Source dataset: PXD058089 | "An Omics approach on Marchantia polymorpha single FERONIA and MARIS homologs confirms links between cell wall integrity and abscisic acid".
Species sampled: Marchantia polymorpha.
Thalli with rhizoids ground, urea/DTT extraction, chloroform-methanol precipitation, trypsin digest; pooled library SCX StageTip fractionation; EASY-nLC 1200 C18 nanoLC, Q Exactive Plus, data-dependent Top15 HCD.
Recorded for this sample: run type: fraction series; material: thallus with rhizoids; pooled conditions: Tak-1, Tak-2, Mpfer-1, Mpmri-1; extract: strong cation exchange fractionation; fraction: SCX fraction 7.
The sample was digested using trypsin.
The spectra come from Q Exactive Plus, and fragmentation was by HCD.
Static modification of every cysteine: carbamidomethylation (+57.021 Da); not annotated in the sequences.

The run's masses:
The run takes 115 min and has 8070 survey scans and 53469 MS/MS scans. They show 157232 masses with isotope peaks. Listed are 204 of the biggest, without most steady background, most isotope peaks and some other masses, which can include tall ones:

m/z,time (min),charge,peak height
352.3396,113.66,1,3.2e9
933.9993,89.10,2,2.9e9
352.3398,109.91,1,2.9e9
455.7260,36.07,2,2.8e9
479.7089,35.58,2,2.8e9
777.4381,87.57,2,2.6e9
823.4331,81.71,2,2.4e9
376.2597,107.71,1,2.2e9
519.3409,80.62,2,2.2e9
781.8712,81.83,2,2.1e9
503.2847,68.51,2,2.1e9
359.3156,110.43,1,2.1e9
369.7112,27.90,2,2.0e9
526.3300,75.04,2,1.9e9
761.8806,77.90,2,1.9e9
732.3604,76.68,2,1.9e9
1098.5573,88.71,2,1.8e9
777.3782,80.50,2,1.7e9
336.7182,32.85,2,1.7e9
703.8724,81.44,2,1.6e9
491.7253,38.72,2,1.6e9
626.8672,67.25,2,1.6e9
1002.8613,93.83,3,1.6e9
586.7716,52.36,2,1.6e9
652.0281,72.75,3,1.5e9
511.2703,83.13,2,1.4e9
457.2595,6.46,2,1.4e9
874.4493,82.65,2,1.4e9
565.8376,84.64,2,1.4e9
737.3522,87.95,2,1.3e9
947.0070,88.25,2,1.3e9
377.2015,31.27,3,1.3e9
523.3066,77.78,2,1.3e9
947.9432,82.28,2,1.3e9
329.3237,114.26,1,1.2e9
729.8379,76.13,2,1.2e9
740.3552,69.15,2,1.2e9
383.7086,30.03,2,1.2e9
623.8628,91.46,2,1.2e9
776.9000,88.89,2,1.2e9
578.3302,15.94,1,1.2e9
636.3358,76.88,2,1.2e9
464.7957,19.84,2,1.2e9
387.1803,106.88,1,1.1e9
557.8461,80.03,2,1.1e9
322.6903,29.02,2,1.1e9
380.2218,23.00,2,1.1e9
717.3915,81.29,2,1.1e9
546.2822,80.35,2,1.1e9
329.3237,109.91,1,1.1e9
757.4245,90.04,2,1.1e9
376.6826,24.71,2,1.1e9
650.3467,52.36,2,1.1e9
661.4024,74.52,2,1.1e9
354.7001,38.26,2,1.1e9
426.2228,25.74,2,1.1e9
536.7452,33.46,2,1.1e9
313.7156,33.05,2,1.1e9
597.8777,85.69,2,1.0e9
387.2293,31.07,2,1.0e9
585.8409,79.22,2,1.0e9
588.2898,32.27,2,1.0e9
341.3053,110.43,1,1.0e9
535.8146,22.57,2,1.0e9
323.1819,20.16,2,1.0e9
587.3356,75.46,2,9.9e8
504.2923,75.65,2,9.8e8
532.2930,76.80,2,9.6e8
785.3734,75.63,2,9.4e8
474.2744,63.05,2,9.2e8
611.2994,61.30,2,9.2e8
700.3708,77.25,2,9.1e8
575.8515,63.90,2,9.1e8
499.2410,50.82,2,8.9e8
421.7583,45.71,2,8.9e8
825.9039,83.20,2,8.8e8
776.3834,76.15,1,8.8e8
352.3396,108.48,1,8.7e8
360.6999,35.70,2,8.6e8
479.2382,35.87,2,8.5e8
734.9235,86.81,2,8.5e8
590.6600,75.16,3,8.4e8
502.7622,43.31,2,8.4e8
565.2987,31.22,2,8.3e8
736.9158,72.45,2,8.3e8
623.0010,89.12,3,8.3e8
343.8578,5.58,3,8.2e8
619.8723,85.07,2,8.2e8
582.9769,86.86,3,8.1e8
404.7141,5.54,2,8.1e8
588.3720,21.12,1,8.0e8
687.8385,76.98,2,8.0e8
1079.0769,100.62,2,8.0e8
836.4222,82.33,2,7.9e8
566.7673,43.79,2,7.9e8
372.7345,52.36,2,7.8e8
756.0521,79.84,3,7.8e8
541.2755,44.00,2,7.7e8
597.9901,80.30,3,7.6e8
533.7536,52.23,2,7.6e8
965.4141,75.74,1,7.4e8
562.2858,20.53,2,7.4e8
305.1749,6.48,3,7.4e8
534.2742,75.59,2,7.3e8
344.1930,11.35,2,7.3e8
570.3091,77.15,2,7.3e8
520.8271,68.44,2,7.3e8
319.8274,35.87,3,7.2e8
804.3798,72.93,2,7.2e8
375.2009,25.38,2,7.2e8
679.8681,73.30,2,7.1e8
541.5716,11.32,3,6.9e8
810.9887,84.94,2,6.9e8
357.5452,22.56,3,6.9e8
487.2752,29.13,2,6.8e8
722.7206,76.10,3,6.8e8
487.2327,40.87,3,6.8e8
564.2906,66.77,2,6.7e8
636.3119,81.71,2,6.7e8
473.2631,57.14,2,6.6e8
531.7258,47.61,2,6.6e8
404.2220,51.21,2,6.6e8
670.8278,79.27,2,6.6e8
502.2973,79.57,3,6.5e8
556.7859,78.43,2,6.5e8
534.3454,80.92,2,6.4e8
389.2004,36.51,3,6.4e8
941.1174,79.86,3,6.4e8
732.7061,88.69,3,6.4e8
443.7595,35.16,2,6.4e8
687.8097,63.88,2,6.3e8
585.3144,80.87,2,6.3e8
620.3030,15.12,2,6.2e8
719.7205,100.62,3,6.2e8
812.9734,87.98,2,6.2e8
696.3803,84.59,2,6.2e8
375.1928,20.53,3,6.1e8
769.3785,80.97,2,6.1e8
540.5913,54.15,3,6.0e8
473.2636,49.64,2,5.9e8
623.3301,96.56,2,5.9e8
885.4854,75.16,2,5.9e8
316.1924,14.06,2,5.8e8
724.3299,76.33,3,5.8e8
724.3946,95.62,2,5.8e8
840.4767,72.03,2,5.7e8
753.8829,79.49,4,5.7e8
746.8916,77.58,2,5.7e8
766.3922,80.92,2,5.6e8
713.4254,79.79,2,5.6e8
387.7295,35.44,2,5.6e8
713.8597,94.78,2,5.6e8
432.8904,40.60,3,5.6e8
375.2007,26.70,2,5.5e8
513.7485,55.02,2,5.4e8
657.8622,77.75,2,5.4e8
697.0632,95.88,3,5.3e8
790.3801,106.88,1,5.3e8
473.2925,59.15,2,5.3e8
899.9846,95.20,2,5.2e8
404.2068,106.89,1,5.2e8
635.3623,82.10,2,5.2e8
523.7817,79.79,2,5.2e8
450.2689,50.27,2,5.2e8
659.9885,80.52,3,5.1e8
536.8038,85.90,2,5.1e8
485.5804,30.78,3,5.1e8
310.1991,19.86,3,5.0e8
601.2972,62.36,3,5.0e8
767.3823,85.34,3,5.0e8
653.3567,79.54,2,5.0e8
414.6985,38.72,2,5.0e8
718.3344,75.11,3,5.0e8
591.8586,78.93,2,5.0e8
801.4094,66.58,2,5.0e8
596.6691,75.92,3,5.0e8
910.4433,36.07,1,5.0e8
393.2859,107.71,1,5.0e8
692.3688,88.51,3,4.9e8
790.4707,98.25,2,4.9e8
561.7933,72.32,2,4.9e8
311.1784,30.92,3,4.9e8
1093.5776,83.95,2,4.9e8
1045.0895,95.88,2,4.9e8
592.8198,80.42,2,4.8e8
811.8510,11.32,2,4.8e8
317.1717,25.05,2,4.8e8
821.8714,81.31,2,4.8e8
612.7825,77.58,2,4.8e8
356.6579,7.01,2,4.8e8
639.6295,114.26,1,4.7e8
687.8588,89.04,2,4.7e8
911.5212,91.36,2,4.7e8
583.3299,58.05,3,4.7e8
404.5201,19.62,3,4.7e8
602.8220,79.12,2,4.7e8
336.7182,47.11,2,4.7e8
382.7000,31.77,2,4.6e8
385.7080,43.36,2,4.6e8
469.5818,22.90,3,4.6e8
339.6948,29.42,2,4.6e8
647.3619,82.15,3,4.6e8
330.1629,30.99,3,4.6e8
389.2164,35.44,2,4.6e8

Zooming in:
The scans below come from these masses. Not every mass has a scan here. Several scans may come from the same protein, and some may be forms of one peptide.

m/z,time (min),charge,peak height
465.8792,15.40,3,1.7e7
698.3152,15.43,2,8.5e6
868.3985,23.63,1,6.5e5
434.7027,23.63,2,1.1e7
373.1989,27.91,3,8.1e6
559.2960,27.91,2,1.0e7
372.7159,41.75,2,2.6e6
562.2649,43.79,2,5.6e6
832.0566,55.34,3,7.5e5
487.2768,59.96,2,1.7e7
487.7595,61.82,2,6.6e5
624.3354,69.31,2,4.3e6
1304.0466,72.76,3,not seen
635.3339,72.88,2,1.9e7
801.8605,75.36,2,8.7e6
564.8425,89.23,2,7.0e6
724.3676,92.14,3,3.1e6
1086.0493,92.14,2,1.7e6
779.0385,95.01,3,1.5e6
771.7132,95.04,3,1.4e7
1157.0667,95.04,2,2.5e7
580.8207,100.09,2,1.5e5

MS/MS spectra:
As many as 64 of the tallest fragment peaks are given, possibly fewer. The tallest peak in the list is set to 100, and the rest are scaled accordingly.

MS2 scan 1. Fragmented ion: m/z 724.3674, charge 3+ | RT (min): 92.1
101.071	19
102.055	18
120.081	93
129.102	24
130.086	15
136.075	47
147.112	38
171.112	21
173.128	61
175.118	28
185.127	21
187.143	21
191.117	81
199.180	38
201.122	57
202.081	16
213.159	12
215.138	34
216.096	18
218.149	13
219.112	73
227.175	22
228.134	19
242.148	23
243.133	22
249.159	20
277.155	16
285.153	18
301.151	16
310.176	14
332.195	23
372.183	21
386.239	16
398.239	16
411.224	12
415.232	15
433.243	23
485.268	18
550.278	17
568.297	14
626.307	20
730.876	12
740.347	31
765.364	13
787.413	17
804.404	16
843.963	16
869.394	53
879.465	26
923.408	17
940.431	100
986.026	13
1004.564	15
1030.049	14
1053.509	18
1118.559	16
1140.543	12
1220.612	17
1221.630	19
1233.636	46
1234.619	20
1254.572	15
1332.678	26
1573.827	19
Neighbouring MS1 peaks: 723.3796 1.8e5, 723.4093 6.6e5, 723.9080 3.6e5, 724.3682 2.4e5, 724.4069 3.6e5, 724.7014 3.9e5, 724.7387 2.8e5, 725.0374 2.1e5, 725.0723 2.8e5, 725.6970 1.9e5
Annotated peaks: {"102.06": "imm E", "120.08": "imm F", "129.10": "y_1-H2O", "130.09": "y_1-NH3", "136.08": "imm Y", "147.11": "y_1", "173.13": "internal SL-CO", "185.13": "internal LA", "187.14": "internal LT-CO", "191.12": "a_2", "201.12": "internal SL", "202.08": "internal NS", "215.14": "internal LT", "216.10": "internal NT", "219.11": "b_2", "228.13": "internal LN", "243.13": "internal LE", "310.18": "y_2", "332.20": "b_3", "411.22": "y_3", "415.23": "b_4-H2O", "433.24": "b_4", "626.31": "y_5", "740.35": "y_6", "804.40": "b_7", "869.39": "y_7", "923.41": "y_8-NH3", "940.43": "y_8", "1053.51": "y_9", "1118.56": "b_10", "1140.54": "y_10", "1254.57": "y_11"}
Best candidate: AFLTLEELNSLAENTNTYK
Confidence in the match: firm, 99%
Alternative assignments: nothing close
Protein: Prefoldin subunit 3 (AXG93_115s1160, A0A176W5V8)

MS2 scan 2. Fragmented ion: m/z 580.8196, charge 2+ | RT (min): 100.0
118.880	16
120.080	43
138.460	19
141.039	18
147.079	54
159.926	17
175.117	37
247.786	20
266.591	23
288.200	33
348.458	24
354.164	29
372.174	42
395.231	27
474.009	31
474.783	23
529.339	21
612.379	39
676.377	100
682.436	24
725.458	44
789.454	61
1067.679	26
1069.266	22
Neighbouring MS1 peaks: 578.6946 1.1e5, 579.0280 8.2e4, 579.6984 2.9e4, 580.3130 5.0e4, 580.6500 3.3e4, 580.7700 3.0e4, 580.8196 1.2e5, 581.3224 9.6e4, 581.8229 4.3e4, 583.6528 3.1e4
Annotated peaks: nothing assigned
Best candidate: no peptide assigned

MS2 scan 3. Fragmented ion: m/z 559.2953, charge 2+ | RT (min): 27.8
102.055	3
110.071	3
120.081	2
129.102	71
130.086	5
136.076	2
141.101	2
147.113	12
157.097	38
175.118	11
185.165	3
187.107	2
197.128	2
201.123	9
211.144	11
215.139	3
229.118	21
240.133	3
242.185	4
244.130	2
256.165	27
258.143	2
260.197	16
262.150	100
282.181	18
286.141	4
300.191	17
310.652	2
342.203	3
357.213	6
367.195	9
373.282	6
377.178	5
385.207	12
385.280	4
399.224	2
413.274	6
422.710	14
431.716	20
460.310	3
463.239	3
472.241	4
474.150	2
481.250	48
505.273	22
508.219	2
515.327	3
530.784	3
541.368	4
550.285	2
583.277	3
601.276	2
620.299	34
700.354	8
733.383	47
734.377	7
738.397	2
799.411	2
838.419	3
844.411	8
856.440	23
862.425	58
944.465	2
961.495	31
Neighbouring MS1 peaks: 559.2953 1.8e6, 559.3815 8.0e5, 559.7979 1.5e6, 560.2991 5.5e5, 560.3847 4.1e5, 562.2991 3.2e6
Annotated peaks: {"102.06": "imm E", "129.10": "a_2", "157.10": "b_2", "175.12": "y_1", "201.12": "internal VE-CO", "229.12": "internal VE", "244.13": "internal DK", "256.17": "b_3", "262.15": "y_2", "310.65": "y_5²⁺", "342.20": "internal VEL", "357.21": "a_4", "367.20": "y_6²⁺", "377.18": "y_3", "385.21": "b_4", "422.71": "y_7-H2O²⁺", "431.72": "y_7²⁺", "472.24": "b_9²⁺", "481.25": "y_8²⁺", "505.27": "y_4", "530.78": "y_9²⁺", "550.29": "prec-H2O²⁺", "620.30": "y_5", "733.38": "y_6", "844.41": "y_7-H2O", "856.44": "b_8", "862.43": "y_7", "944.47": "y_8-NH3", "961.50": "y_8"}
Best candidate: GVVELDKDSR
Confidence in the match: firm, 99%
Alternative assignments: nothing close
Protein: 15-cis-phytoene synthase (AXG93_1433s1430, A0A176WA12)

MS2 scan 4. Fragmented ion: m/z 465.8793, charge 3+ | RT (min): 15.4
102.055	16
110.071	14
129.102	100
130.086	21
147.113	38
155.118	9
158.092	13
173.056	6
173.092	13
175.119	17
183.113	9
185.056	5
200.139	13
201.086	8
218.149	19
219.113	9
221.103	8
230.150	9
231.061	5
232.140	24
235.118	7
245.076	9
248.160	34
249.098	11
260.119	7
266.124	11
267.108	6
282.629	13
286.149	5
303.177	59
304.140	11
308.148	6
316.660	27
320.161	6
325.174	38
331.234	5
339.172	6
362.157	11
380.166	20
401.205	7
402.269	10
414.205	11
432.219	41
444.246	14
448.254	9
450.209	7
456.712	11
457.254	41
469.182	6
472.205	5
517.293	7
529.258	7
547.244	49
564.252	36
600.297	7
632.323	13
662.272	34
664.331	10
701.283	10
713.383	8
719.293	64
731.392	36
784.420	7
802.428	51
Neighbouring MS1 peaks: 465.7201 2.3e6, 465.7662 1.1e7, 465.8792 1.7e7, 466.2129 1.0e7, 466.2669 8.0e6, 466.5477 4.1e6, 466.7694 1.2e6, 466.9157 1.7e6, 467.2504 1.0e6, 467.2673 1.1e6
Annotated peaks: {"102.06": "imm E", "110.07": "imm H", "158.09": "y_1-NH3", "175.12": "y_1", "232.14": "y_2", "282.63": "b_5²⁺", "286.15": "y_3-NH3", "303.18": "y_3", "304.14": "b_3-H2O", "339.17": "b_6²⁺", "380.17": "internal HQN", "414.21": "y_4-H2O", "432.22": "y_4", "450.21": "b_4", "547.24": "y_5", "564.25": "b_5", "662.27": "y_6", "701.28": "y_7-H2O", "719.29": "y_7"}
Best candidate: SPHQNLGDDEAGR
Confidence in the match: good, 85%
Alternative assignments: SPQHNLGDDEAGR (speculative, 10%)
Different peptides fit this precursor.
Protein: O-methyltransferase domain-containing protein (AXG93_1474s1040, A0A176WA84)
Likely interfering peptide: KAVDDALAK/2 at m/z 465.77, with y_1 147.11, b_2 200.14, y_2 218.15, y_3 331.23, y_4 402.27, b_5 529.26, b_6 600.30, y_6 632.32, b_7 713.38, y_7 731.39, b_8 784.42, y_8 802.43

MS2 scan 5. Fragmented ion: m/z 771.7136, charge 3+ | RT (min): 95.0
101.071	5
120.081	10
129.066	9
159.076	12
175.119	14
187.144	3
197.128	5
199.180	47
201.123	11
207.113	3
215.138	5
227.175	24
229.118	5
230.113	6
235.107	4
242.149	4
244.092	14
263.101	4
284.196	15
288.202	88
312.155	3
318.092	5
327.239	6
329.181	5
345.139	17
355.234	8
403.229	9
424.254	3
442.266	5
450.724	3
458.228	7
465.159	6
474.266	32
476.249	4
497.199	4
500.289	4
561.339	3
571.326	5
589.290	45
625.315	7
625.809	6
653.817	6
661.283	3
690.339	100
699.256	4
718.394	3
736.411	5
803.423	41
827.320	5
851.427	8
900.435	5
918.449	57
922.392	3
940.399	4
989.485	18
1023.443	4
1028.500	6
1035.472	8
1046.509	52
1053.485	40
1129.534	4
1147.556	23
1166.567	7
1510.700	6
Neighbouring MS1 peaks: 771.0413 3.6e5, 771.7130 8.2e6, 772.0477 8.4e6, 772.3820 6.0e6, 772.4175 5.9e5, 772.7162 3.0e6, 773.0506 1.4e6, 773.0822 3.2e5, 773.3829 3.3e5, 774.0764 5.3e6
Annotated peaks: {"101.07": "internal GA-CO", "120.08": "imm F", "129.07": "internal GA", "159.08": "internal AS", "175.12": "y_1", "187.14": "internal LT-CO", "197.13": "internal LT-H2O", "199.18": "a_2", "201.12": "internal DL-CO", "207.11": "internal SF-CO", "215.14": "internal LT", "227.18": "b_2", "229.12": "internal DL", "230.11": "internal TGA", "235.11": "internal SF", "242.15": "internal LGA", "244.09": "internal GAD", "263.10": "internal FD", "284.20": "b_3", "288.20": "y_2", "318.09": "internal DSD", "327.24": "a_4", "329.18": "internal LGAS", "345.14": "internal TGAD", "355.23": "b_4", "403.23": "y_3", "424.25": "b_5-H2O", "442.27": "b_5", "450.72": "y_8-H2O²⁺", "465.16": "internal FDSD", "474.27": "y_4", "497.20": "internal SFFD", "571.33": "b_6-H2O", "589.29": "y_5", "690.34": "y_6", "718.39": "b_7-H2O", "803.42": "y_7", "851.43": "b_8", "900.44": "y_8-H2O", "918.45": "y_8", "989.49": "y_9", "1028.50": "y_10-H2O", "1035.47": "b_10-H2O", "1046.51": "y_10", "1053.49": "b_10", "1147.56": "y_11", "1166.57": "b_11", "1510.70": "b_15"}
Best candidate: LLGASFFDSDLTGADLTDADLR
Confidence in the match: firm, 99%
Alternative assignments: nothing close
Protein: Uncharacterized protein (AXG93_517s1360, A0A176VJY3)

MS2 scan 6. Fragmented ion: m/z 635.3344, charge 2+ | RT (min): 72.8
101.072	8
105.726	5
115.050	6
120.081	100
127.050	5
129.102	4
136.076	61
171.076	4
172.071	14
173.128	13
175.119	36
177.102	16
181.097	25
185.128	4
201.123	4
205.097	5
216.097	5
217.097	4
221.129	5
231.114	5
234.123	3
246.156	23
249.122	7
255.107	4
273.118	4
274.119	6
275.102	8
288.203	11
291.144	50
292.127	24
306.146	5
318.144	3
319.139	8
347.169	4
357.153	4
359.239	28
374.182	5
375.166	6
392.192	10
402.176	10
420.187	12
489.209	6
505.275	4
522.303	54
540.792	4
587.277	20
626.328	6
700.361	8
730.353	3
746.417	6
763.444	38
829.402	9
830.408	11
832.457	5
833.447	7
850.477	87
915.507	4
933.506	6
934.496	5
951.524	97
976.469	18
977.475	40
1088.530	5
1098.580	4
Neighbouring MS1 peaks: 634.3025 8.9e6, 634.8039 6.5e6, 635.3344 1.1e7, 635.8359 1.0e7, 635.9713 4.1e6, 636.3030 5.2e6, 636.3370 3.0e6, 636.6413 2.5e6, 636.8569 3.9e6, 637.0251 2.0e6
Annotated peaks: {"101.07": "imm Q", "115.05": "b_2", "120.08": "imm F", "136.08": "imm Y", "172.07": "b_3", "175.12": "y_1", "177.10": "internal GF-CO", "185.13": "internal AI", "205.10": "internal GF", "216.10": "internal SQ", "221.13": "internal FT-CO", "231.11": "internal FT-H2O", "249.12": "internal FT", "288.20": "y_2", "291.14": "a_4", "306.15": "internal GFT", "319.14": "b_4", "359.24": "y_3", "392.19": "a_5", "402.18": "b_5-H2O", "420.19": "b_5", "489.21": "b_6-H2O", "505.28": "y_4-NH3", "522.30": "y_4", "540.79": "y_9-H2O²⁺", "626.33": "prec-H2O²⁺", "730.35": "b_8-H2O", "746.42": "y_6-NH3", "763.44": "y_6", "833.45": "y_7-NH3", "850.48": "y_7", "933.51": "y_8-H2O", "934.50": "y_8-NH3", "951.52": "y_8"}
Best candidate: GGGFTSQIYAIR
Confidence in the match: firm, 99%
Alternative assignments: nothing close
Protein: 40S ribosomal protein S16 (Mp_1g07720, A0AAF6AMN6)
Likely interfering peptide: YQFELPEDAR/2 at m/z 634.30, with y_2 246.16, b_2 292.13, y_5 587.28, y_6 700.36, y_7 829.40, y_8 976.47

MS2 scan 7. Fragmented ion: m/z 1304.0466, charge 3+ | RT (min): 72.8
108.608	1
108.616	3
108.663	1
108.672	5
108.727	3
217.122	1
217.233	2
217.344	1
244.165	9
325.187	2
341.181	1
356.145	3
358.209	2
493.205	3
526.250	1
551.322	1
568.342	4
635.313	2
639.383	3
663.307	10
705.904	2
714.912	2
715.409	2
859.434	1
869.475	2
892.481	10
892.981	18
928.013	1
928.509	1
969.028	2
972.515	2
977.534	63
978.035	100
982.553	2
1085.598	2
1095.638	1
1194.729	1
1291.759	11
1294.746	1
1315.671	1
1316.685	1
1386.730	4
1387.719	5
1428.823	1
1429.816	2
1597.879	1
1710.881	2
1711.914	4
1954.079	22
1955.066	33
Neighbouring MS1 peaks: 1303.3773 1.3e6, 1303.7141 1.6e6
Annotated peaks: nothing assigned
Best candidate: none found

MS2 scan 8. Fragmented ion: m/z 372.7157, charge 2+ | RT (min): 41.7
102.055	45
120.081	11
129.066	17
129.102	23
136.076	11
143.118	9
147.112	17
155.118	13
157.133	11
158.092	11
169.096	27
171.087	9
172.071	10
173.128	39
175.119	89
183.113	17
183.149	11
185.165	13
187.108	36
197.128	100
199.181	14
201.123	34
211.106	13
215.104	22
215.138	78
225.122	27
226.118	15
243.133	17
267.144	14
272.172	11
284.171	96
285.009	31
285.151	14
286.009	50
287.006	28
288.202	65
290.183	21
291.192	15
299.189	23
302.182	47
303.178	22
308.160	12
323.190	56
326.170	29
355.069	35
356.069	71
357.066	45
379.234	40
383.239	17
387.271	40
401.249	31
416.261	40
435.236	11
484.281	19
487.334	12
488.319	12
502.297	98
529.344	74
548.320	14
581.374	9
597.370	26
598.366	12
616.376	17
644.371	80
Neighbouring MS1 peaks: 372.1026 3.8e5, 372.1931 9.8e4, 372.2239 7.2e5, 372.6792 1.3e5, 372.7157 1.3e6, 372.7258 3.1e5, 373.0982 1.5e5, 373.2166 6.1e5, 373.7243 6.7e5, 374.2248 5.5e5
Annotated peaks: nothing assigned
Best candidate: no confident match

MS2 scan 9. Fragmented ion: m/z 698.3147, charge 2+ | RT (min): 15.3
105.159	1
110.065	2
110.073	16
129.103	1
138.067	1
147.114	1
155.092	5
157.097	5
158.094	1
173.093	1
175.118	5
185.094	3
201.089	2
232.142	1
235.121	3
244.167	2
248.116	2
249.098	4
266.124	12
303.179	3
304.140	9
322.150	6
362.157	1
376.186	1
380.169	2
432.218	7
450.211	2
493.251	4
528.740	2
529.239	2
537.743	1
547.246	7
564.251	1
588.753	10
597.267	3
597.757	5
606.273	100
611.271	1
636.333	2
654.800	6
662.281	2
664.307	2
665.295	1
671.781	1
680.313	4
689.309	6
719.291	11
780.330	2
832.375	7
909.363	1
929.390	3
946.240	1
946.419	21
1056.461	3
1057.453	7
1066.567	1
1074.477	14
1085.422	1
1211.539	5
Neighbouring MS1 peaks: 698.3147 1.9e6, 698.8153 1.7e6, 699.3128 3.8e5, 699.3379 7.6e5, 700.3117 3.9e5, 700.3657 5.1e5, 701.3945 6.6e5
Same neutral mass as scan 4, at another charge and at about the same time. Shared peaks include that scan's b_5, y_1, y_2, y_3, y_4, y_5, y_6 and y_7.
Annotated peaks: {"110.07": "imm H", "157.10": "a_2", "158.09": "y_1-NH3", "173.09": "internal EA-CO", "175.12": "y_1", "185.09": "b_2", "201.09": "internal EA", "232.14": "y_2", "266.12": "internal HQ", "303.18": "y_3", "304.14": "b_3-H2O", "322.15": "b_3", "380.17": "internal HQN", "432.22": "y_4", "450.21": "b_4", "493.25": "internal HQNL", "528.74": "y_10-H2O²⁺", "529.24": "y_5-H2O", "537.74": "y_10²⁺", "547.25": "y_5", "564.25": "b_5", "597.27": "y_11-H2O²⁺", "597.76": "y_11-NH3²⁺", "606.27": "y_11²⁺", "654.80": "y_12²⁺", "662.28": "y_6", "689.31": "prec-H2O²⁺", "719.29": "y_7", "832.38": "y_8", "929.39": "y_9-NH3", "946.42": "y_9", "1056.46": "y_10-H2O", "1057.45": "y_10-NH3", "1074.48": "y_10", "1211.54": "y_11"}
Best candidate: SPHQNLGDDEAGR
Confidence in the match: firm, 99%
Alternative assignments: nothing close
Protein: O-methyltransferase domain-containing protein (AXG93_1474s1040, A0A176WA84)

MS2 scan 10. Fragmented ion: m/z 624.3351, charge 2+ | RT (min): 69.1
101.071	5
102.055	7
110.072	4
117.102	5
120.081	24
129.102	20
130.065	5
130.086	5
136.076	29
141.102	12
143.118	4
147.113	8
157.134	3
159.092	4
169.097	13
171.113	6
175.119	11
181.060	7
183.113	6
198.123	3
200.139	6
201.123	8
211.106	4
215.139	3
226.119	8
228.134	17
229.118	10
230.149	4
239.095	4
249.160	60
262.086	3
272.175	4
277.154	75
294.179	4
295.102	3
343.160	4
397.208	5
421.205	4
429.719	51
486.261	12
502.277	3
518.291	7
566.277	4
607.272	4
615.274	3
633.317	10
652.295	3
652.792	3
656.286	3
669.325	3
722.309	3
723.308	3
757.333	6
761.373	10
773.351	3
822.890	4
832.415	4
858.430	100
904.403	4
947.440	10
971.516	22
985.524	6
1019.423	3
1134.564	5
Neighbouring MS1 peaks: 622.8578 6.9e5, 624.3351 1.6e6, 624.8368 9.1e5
Annotated peaks: {"101.07": "imm Q", "102.06": "imm E", "136.08": "imm Y", "175.12": "y_1", "198.12": "internal PQ-CO", "215.14": "internal LT", "226.12": "internal PQ", "249.16": "a_2", "277.15": "b_2", "421.21": "y_7-NH3²⁺", "429.72": "y_7²⁺", "486.26": "y_8²⁺", "518.29": "y_4", "633.32": "y_5", "761.37": "y_6", "858.43": "y_7", "971.52": "y_8", "1134.56": "y_9"}
Best candidate: IYLPQDELTR
Confidence in the match: firm, 99%
Alternative assignments: nothing close
Protein: 15-cis-phytoene synthase (AXG93_1433s1430, A0A176WA12)

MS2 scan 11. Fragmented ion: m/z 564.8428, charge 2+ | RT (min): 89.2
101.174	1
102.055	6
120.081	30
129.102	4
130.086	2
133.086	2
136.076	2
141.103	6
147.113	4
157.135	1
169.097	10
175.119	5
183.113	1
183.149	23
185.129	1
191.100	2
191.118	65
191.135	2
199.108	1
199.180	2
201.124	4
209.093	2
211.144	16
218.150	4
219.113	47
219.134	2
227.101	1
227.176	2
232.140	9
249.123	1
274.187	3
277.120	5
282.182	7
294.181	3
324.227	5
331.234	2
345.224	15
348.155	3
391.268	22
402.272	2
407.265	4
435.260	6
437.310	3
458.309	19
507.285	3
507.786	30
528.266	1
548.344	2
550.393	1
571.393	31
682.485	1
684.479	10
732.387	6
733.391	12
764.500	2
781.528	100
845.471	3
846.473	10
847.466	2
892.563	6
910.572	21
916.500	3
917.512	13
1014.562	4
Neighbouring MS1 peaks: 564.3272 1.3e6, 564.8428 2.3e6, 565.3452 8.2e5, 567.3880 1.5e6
Annotated peaks: {"102.06": "imm E", "120.08": "imm F", "175.12": "y_1", "183.15": "internal PI-CO", "191.12": "a_2", "199.11": "internal EP-CO", "199.18": "internal IL-CO", "209.09": "internal EP-H2O", "211.14": "internal PI", "219.11": "b_2", "227.10": "internal EP", "227.18": "internal IL", "232.14": "y_2", "249.12": "internal FE-CO", "277.12": "internal FE", "324.23": "internal PIL", "345.22": "y_3", "348.16": "b_3", "391.27": "y_7²⁺", "437.31": "internal PILL", "458.31": "y_4", "550.39": "internal PILLL", "571.39": "y_5", "684.48": "y_6", "764.50": "y_7-NH3", "781.53": "y_7", "892.56": "y_8-H2O", "910.57": "y_8"}
Best candidate: AFEPILLLGR
Confidence in the match: firm, 99%
Alternative assignments: nothing close
Protein: 40S ribosomal protein S16 (Mp_1g07720, A0AAF6AMN6)

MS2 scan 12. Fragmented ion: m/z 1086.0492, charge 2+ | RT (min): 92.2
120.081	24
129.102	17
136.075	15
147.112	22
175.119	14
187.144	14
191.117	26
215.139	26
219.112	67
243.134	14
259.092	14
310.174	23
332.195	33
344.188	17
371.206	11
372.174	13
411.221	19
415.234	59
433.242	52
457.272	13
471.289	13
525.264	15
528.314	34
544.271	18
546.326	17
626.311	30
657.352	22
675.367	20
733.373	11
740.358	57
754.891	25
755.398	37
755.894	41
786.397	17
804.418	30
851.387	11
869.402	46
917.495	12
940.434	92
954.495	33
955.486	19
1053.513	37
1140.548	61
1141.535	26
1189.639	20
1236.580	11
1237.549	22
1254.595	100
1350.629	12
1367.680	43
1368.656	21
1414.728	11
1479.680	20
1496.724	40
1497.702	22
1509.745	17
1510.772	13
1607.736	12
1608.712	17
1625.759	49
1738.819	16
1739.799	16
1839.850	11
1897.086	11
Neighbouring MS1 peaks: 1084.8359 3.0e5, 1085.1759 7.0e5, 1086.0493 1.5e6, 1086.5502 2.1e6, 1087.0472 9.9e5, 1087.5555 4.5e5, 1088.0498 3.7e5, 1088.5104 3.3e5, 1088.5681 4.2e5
The same neutral mass as scan 1, at another charge and at about the same time. Recurring here: scan 1's y_3, y_5, y_6, y_7, y_8, y_9, y_10 and y_11.
Annotated peaks: {"120.08": "imm F", "129.10": "y_1-H2O", "136.08": "imm Y", "147.11": "y_1", "187.14": "internal LT-CO", "191.12": "a_2", "215.14": "internal LT", "219.11": "b_2", "243.13": "internal LE", "259.09": "internal EE", "310.17": "y_2", "332.20": "b_3", "372.17": "internal LEE", "411.22": "y_3", "415.23": "b_4-H2O", "433.24": "b_4", "525.26": "y_4", "528.31": "b_5-H2O", "546.33": "b_5", "626.31": "y_5", "657.35": "b_6-H2O", "675.37": "b_6", "740.36": "y_6", "786.40": "b_7-H2O", "804.42": "b_7", "851.39": "y_7-H2O", "869.40": "y_7", "917.50": "b_8", "940.43": "y_8", "1053.51": "y_9", "1140.55": "y_10", "1236.58": "y_11-H2O", "1237.55": "y_11-NH3", "1254.60": "y_11", "1350.63": "y_12-NH3", "1367.68": "y_12", "1479.68": "y_13-NH3", "1496.72": "y_13", "1607.74": "y_14-H2O", "1608.71": "y_14-NH3", "1625.76": "y_14", "1738.82": "y_15"}
Best candidate: AFLTLEELNSLAENTNTYK
Confidence in the match: firm, 99%
Alternative assignments: nothing close
Protein: Prefoldin subunit 3 (AXG93_115s1160, A0A176W5V8)

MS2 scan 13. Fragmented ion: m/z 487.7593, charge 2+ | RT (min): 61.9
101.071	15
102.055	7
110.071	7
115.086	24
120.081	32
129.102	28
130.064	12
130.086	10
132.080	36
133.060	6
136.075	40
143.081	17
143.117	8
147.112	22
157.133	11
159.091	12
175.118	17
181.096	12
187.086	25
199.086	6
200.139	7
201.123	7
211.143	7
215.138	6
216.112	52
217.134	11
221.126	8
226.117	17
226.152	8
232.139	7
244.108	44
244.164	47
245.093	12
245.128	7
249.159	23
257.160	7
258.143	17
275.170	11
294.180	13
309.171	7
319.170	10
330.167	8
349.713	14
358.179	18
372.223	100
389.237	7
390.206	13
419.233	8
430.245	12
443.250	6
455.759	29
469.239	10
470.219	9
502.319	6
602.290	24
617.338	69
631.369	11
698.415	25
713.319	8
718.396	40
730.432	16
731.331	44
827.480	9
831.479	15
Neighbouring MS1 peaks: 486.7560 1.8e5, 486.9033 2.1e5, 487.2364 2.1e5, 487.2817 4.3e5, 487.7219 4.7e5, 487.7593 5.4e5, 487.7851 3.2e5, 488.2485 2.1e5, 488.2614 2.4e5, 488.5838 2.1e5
Annotated peaks: {"120.08": "imm F", "175.12": "y_1", "181.10": "b_2-CH4SO", "245.09": "b_2", "294.18": "b_3-CH4SO", "309.17": "y_5²⁺", "358.18": "b_3", "419.23": "y_3", "455.76": "prec-CH4SO²⁺", "617.34": "y_5", "730.43": "y_6", "827.48": "y_7"}
Best candidate: M[Oxidation]PLPTFPR
Confidence in the match: firm, 99%
Alternative assignments: nothing close
Protein: SHSP domain-containing protein (AXG93_40s1080, A0A176WD40)

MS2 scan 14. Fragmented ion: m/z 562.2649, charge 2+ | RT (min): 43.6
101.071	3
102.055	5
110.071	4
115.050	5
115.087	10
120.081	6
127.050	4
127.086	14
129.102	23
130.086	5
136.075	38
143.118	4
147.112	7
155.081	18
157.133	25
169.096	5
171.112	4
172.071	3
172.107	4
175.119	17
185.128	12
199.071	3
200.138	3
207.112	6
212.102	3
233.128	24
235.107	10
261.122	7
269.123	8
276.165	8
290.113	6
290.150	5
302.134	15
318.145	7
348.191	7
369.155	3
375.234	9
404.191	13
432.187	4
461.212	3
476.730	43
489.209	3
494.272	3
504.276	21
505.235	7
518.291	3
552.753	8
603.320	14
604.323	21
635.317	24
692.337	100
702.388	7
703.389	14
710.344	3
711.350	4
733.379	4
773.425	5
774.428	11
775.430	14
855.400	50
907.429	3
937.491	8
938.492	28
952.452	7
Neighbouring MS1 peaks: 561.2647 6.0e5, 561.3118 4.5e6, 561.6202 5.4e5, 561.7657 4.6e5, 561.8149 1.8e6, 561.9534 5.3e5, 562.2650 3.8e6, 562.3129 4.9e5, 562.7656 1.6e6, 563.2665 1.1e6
Annotated peaks: {"102.06": "imm E", "115.05": "b_2", "127.09": "internal GP-CO", "136.08": "imm Y", "155.08": "internal GP", "172.07": "b_3", "175.12": "y_1", "212.10": "internal GGP", "233.13": "internal PY-CO", "261.12": "internal PY", "269.12": "b_4", "276.17": "y_2", "318.15": "internal GPY", "375.23": "y_3", "404.19": "a_5", "432.19": "b_5", "461.21": "a_6", "476.73": "y_8²⁺", "489.21": "b_6", "504.28": "y_4", "635.32": "y_5", "692.34": "y_6", "855.40": "y_7", "952.45": "y_8"}
Best candidate: GGGPYGMEVTR
Confidence in the match: firm, 99%
Alternative assignments: nothing close
Protein: Uncharacterized protein (AXG93_517s1360, A0A176VJY3)

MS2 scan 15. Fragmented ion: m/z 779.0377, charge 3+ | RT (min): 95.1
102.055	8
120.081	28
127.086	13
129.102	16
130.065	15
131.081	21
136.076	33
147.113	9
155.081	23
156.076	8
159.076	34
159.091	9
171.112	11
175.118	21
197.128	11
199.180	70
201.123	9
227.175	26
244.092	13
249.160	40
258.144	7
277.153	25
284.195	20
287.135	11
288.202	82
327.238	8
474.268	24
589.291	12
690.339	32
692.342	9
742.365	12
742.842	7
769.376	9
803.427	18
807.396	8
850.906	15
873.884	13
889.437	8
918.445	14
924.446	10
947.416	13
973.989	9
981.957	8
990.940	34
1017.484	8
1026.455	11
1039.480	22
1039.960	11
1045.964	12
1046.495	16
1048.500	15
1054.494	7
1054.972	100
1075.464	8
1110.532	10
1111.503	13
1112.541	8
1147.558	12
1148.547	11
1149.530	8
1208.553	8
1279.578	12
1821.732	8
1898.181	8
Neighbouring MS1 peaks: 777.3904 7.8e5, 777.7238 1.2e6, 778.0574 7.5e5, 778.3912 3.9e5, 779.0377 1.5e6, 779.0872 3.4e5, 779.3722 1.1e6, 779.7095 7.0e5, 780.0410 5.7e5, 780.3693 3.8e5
Compared with scan 5, the neutral mass is about 21.97 Da heavier. The peaks in common include that scan's y_2, y_4, y_5, y_6, y_7, y_8, y_10 and y_11. Moved by the same mass: that scan's b_10 to 1075.46.
Annotated peaks: {"120.08": "imm F", "131.08": "internal AS-CO", "159.08": "internal AS", "171.11": "internal LG", "175.12": "y_1", "199.18": "a_2", "227.18": "b_2", "244.09": "internal GAD", "284.20": "b_3", "288.20": "y_2", "474.27": "y_4", "589.29": "y_5", "690.34": "y_6", "742.84": "y_14²⁺", "803.43": "y_7", "873.88": "y_16²⁺", "918.45": "y_8", "947.42": "y_17²⁺", "990.94": "y_18²⁺", "1026.46": "y_19²⁺", "1045.96": "y_20-H2O²⁺", "1046.50": "y_10", "1054.97": "y_20²⁺", "1075.46": "b_10", "1111.50": "y_21²⁺", "1147.56": "y_11"}
Best candidate: LLGASFFDSDLTGADLTDADLR and a sodium ion in place of a proton (+21.982 Da), position not fixed by the fragments
Confidence in the match: good, 90%
Alternative assignments: nothing close
Protein: Uncharacterized protein (AXG93_517s1360, A0A176VJY3)

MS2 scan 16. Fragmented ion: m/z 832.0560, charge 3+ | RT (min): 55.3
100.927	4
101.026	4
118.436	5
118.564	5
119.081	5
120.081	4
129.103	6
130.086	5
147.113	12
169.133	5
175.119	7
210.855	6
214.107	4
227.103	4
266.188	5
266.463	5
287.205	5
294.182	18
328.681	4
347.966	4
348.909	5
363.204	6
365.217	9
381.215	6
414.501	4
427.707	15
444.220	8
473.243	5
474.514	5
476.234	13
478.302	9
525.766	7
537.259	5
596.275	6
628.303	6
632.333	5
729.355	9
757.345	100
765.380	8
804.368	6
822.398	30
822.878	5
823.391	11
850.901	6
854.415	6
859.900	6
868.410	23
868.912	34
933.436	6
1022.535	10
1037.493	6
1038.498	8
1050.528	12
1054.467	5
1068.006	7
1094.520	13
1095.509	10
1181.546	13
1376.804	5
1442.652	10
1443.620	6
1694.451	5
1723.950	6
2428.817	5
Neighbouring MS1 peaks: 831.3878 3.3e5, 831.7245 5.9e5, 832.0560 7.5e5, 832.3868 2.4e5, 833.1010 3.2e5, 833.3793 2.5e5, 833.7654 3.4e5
Annotated peaks: {"120.08": "imm F", "129.10": "y_1-H2O", "130.09": "y_1-NH3", "147.11": "y_1", "227.10": "internal EP", "294.18": "y_2", "365.22": "y_3", "381.22": "internal PPVS", "427.71": "b_8²⁺", "444.22": "b_4", "476.23": "b_9²⁺", "478.30": "y_4", "525.77": "b_10²⁺", "628.30": "b_6", "729.36": "a_7", "757.35": "b_7", "765.38": "y_7", "822.40": "y_8", "854.42": "b_8", "859.90": "y_18-NH3²⁺", "868.41": "y_18²⁺", "868.91": "y_18²⁺+i", "933.44": "b_9-H2O", "1022.54": "a_10", "1037.49": "y_10", "1038.50": "y_10+i", "1050.53": "b_10", "1094.52": "y_11", "1181.55": "y_12", "1442.65": "y_15"}
Best candidate: RSEAPSEPPVSSSSGSQGGDDLAFK via the M+2 peak
Confidence in the match: firm, 99%
Alternative assignments: nothing close
Protein: Mitochondrial carrier protein (AXG93_1467s1400, A0A176WK57)

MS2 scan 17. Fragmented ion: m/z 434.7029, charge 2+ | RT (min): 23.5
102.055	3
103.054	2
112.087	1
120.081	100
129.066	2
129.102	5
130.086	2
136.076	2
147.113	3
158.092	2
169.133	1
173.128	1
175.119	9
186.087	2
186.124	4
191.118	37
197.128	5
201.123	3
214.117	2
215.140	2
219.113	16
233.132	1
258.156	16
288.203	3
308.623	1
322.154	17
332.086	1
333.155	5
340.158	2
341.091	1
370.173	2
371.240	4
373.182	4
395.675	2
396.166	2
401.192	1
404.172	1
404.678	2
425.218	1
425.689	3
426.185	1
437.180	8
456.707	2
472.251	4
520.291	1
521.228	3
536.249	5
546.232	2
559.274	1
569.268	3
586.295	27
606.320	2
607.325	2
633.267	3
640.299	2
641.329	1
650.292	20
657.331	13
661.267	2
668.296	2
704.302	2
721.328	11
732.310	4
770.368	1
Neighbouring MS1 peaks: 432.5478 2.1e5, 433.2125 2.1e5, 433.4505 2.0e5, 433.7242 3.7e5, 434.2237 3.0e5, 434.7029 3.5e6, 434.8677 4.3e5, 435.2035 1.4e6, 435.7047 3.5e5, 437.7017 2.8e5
Annotated peaks: {"112.09": "imm R-NH3", "120.08": "imm F", "158.09": "y_1-NH3", "175.12": "y_1", "186.09": "internal AN", "186.12": "internal NV-CO", "191.12": "a_2", "214.12": "internal NV", "219.11": "b_2", "258.16": "y_2-CH4SO", "322.15": "y_2", "333.16": "b_3", "373.18": "y_3-CH4SO", "426.19": "prec-NH3²⁺", "437.18": "y_3", "472.25": "y_4-CH4SO", "536.25": "y_4", "586.30": "y_5-CH4SO", "633.27": "y_5-NH3", "650.29": "y_5", "657.33": "y_6-CH4SO", "704.30": "y_6-NH3", "721.33": "y_6"}
Best candidate: FANVDM[Oxidation]R
Confidence in the match: firm, 99%
Alternative assignments: nothing close
Protein: 40S ribosomal protein S16 (Mp_1g07720, A0AAF6AMN6)

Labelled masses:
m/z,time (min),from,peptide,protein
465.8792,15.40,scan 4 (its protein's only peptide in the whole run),SPHQNLGDDEAGR,O-methyltransferase domain-containing protein (A0A176WA84) (rests on one peptide)
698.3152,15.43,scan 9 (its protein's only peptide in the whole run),SPHQNLGDDEAGR,O-methyltransferase domain-containing protein (A0A176WA84) (rests on one peptide)
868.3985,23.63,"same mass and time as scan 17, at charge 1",FANVDM[Oxidation]R,40S ribosomal protein S16 (A0AAF6AMN6)
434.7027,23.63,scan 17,FANVDM[Oxidation]R,40S ribosomal protein S16 (A0AAF6AMN6)
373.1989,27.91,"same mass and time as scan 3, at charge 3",GVVELDKDSR,15-cis-phytoene synthase (A0A176WA12)
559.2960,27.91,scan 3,GVVELDKDSR,15-cis-phytoene synthase (A0A176WA12)
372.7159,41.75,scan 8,no label,-
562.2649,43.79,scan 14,GGGPYGMEVTR,Uncharacterized protein (A0A176VJY3)
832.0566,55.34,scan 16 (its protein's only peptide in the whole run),RSEAPSEPPVSSSSGSQGGDDLAFK via the M+2 peak,Mitochondrial carrier protein (A0A176WK57) (rests on one peptide)
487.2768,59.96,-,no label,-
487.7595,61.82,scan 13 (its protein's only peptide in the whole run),M[Oxidation]PLPTFPR,SHSP domain-containing protein (A0A176WD40) (rests on one peptide)
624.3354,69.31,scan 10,IYLPQDELTR,15-cis-phytoene synthase (A0A176WA12)
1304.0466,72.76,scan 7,no label,-
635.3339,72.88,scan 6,GGGFTSQIYAIR,40S ribosomal protein S16 (A0AAF6AMN6)
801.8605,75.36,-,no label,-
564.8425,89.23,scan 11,AFEPILLLGR,40S ribosomal protein S16 (A0AAF6AMN6)
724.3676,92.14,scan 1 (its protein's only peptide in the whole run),AFLTLEELNSLAENTNTYK,Prefoldin subunit 3 (A0A176W5V8) (rests on one peptide)
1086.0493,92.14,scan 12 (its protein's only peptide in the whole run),AFLTLEELNSLAENTNTYK,Prefoldin subunit 3 (A0A176W5V8) (rests on one peptide)
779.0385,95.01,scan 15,"LLGASFFDSDLTGADLTDADLR and a sodium ion in place of a proton (+21.982 Da), position not fixed by the fragments",Uncharacterized protein (A0A176VJY3)
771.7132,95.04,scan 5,LLGASFFDSDLTGADLTDADLR,Uncharacterized protein (A0A176VJY3)
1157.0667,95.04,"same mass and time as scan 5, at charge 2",LLGASFFDSDLTGADLTDADLR,Uncharacterized protein (A0A176VJY3)
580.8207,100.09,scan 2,no label,-

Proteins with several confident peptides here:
- Scans 3 and 10: 2 peptides of 15-cis-phytoene synthase (AXG93_1433s1430, A0A176WA12). These scans cover residues 320-329 and 367-376 of its 437 residues.
- Scans 5, 14 and 15: 2 peptides of Uncharacterized protein (AXG93_517s1360, A0A176VJY3). These scans cover residues 105-115 and 149-170 of its 246 residues.
- Scans 6, 11 and 17: 3 peptides of 40S ribosomal protein S16 (Mp_1g07720, A0AAF6AMN6). These scans cover residues 45-54, 57-63 and 68-79 of its 140 residues.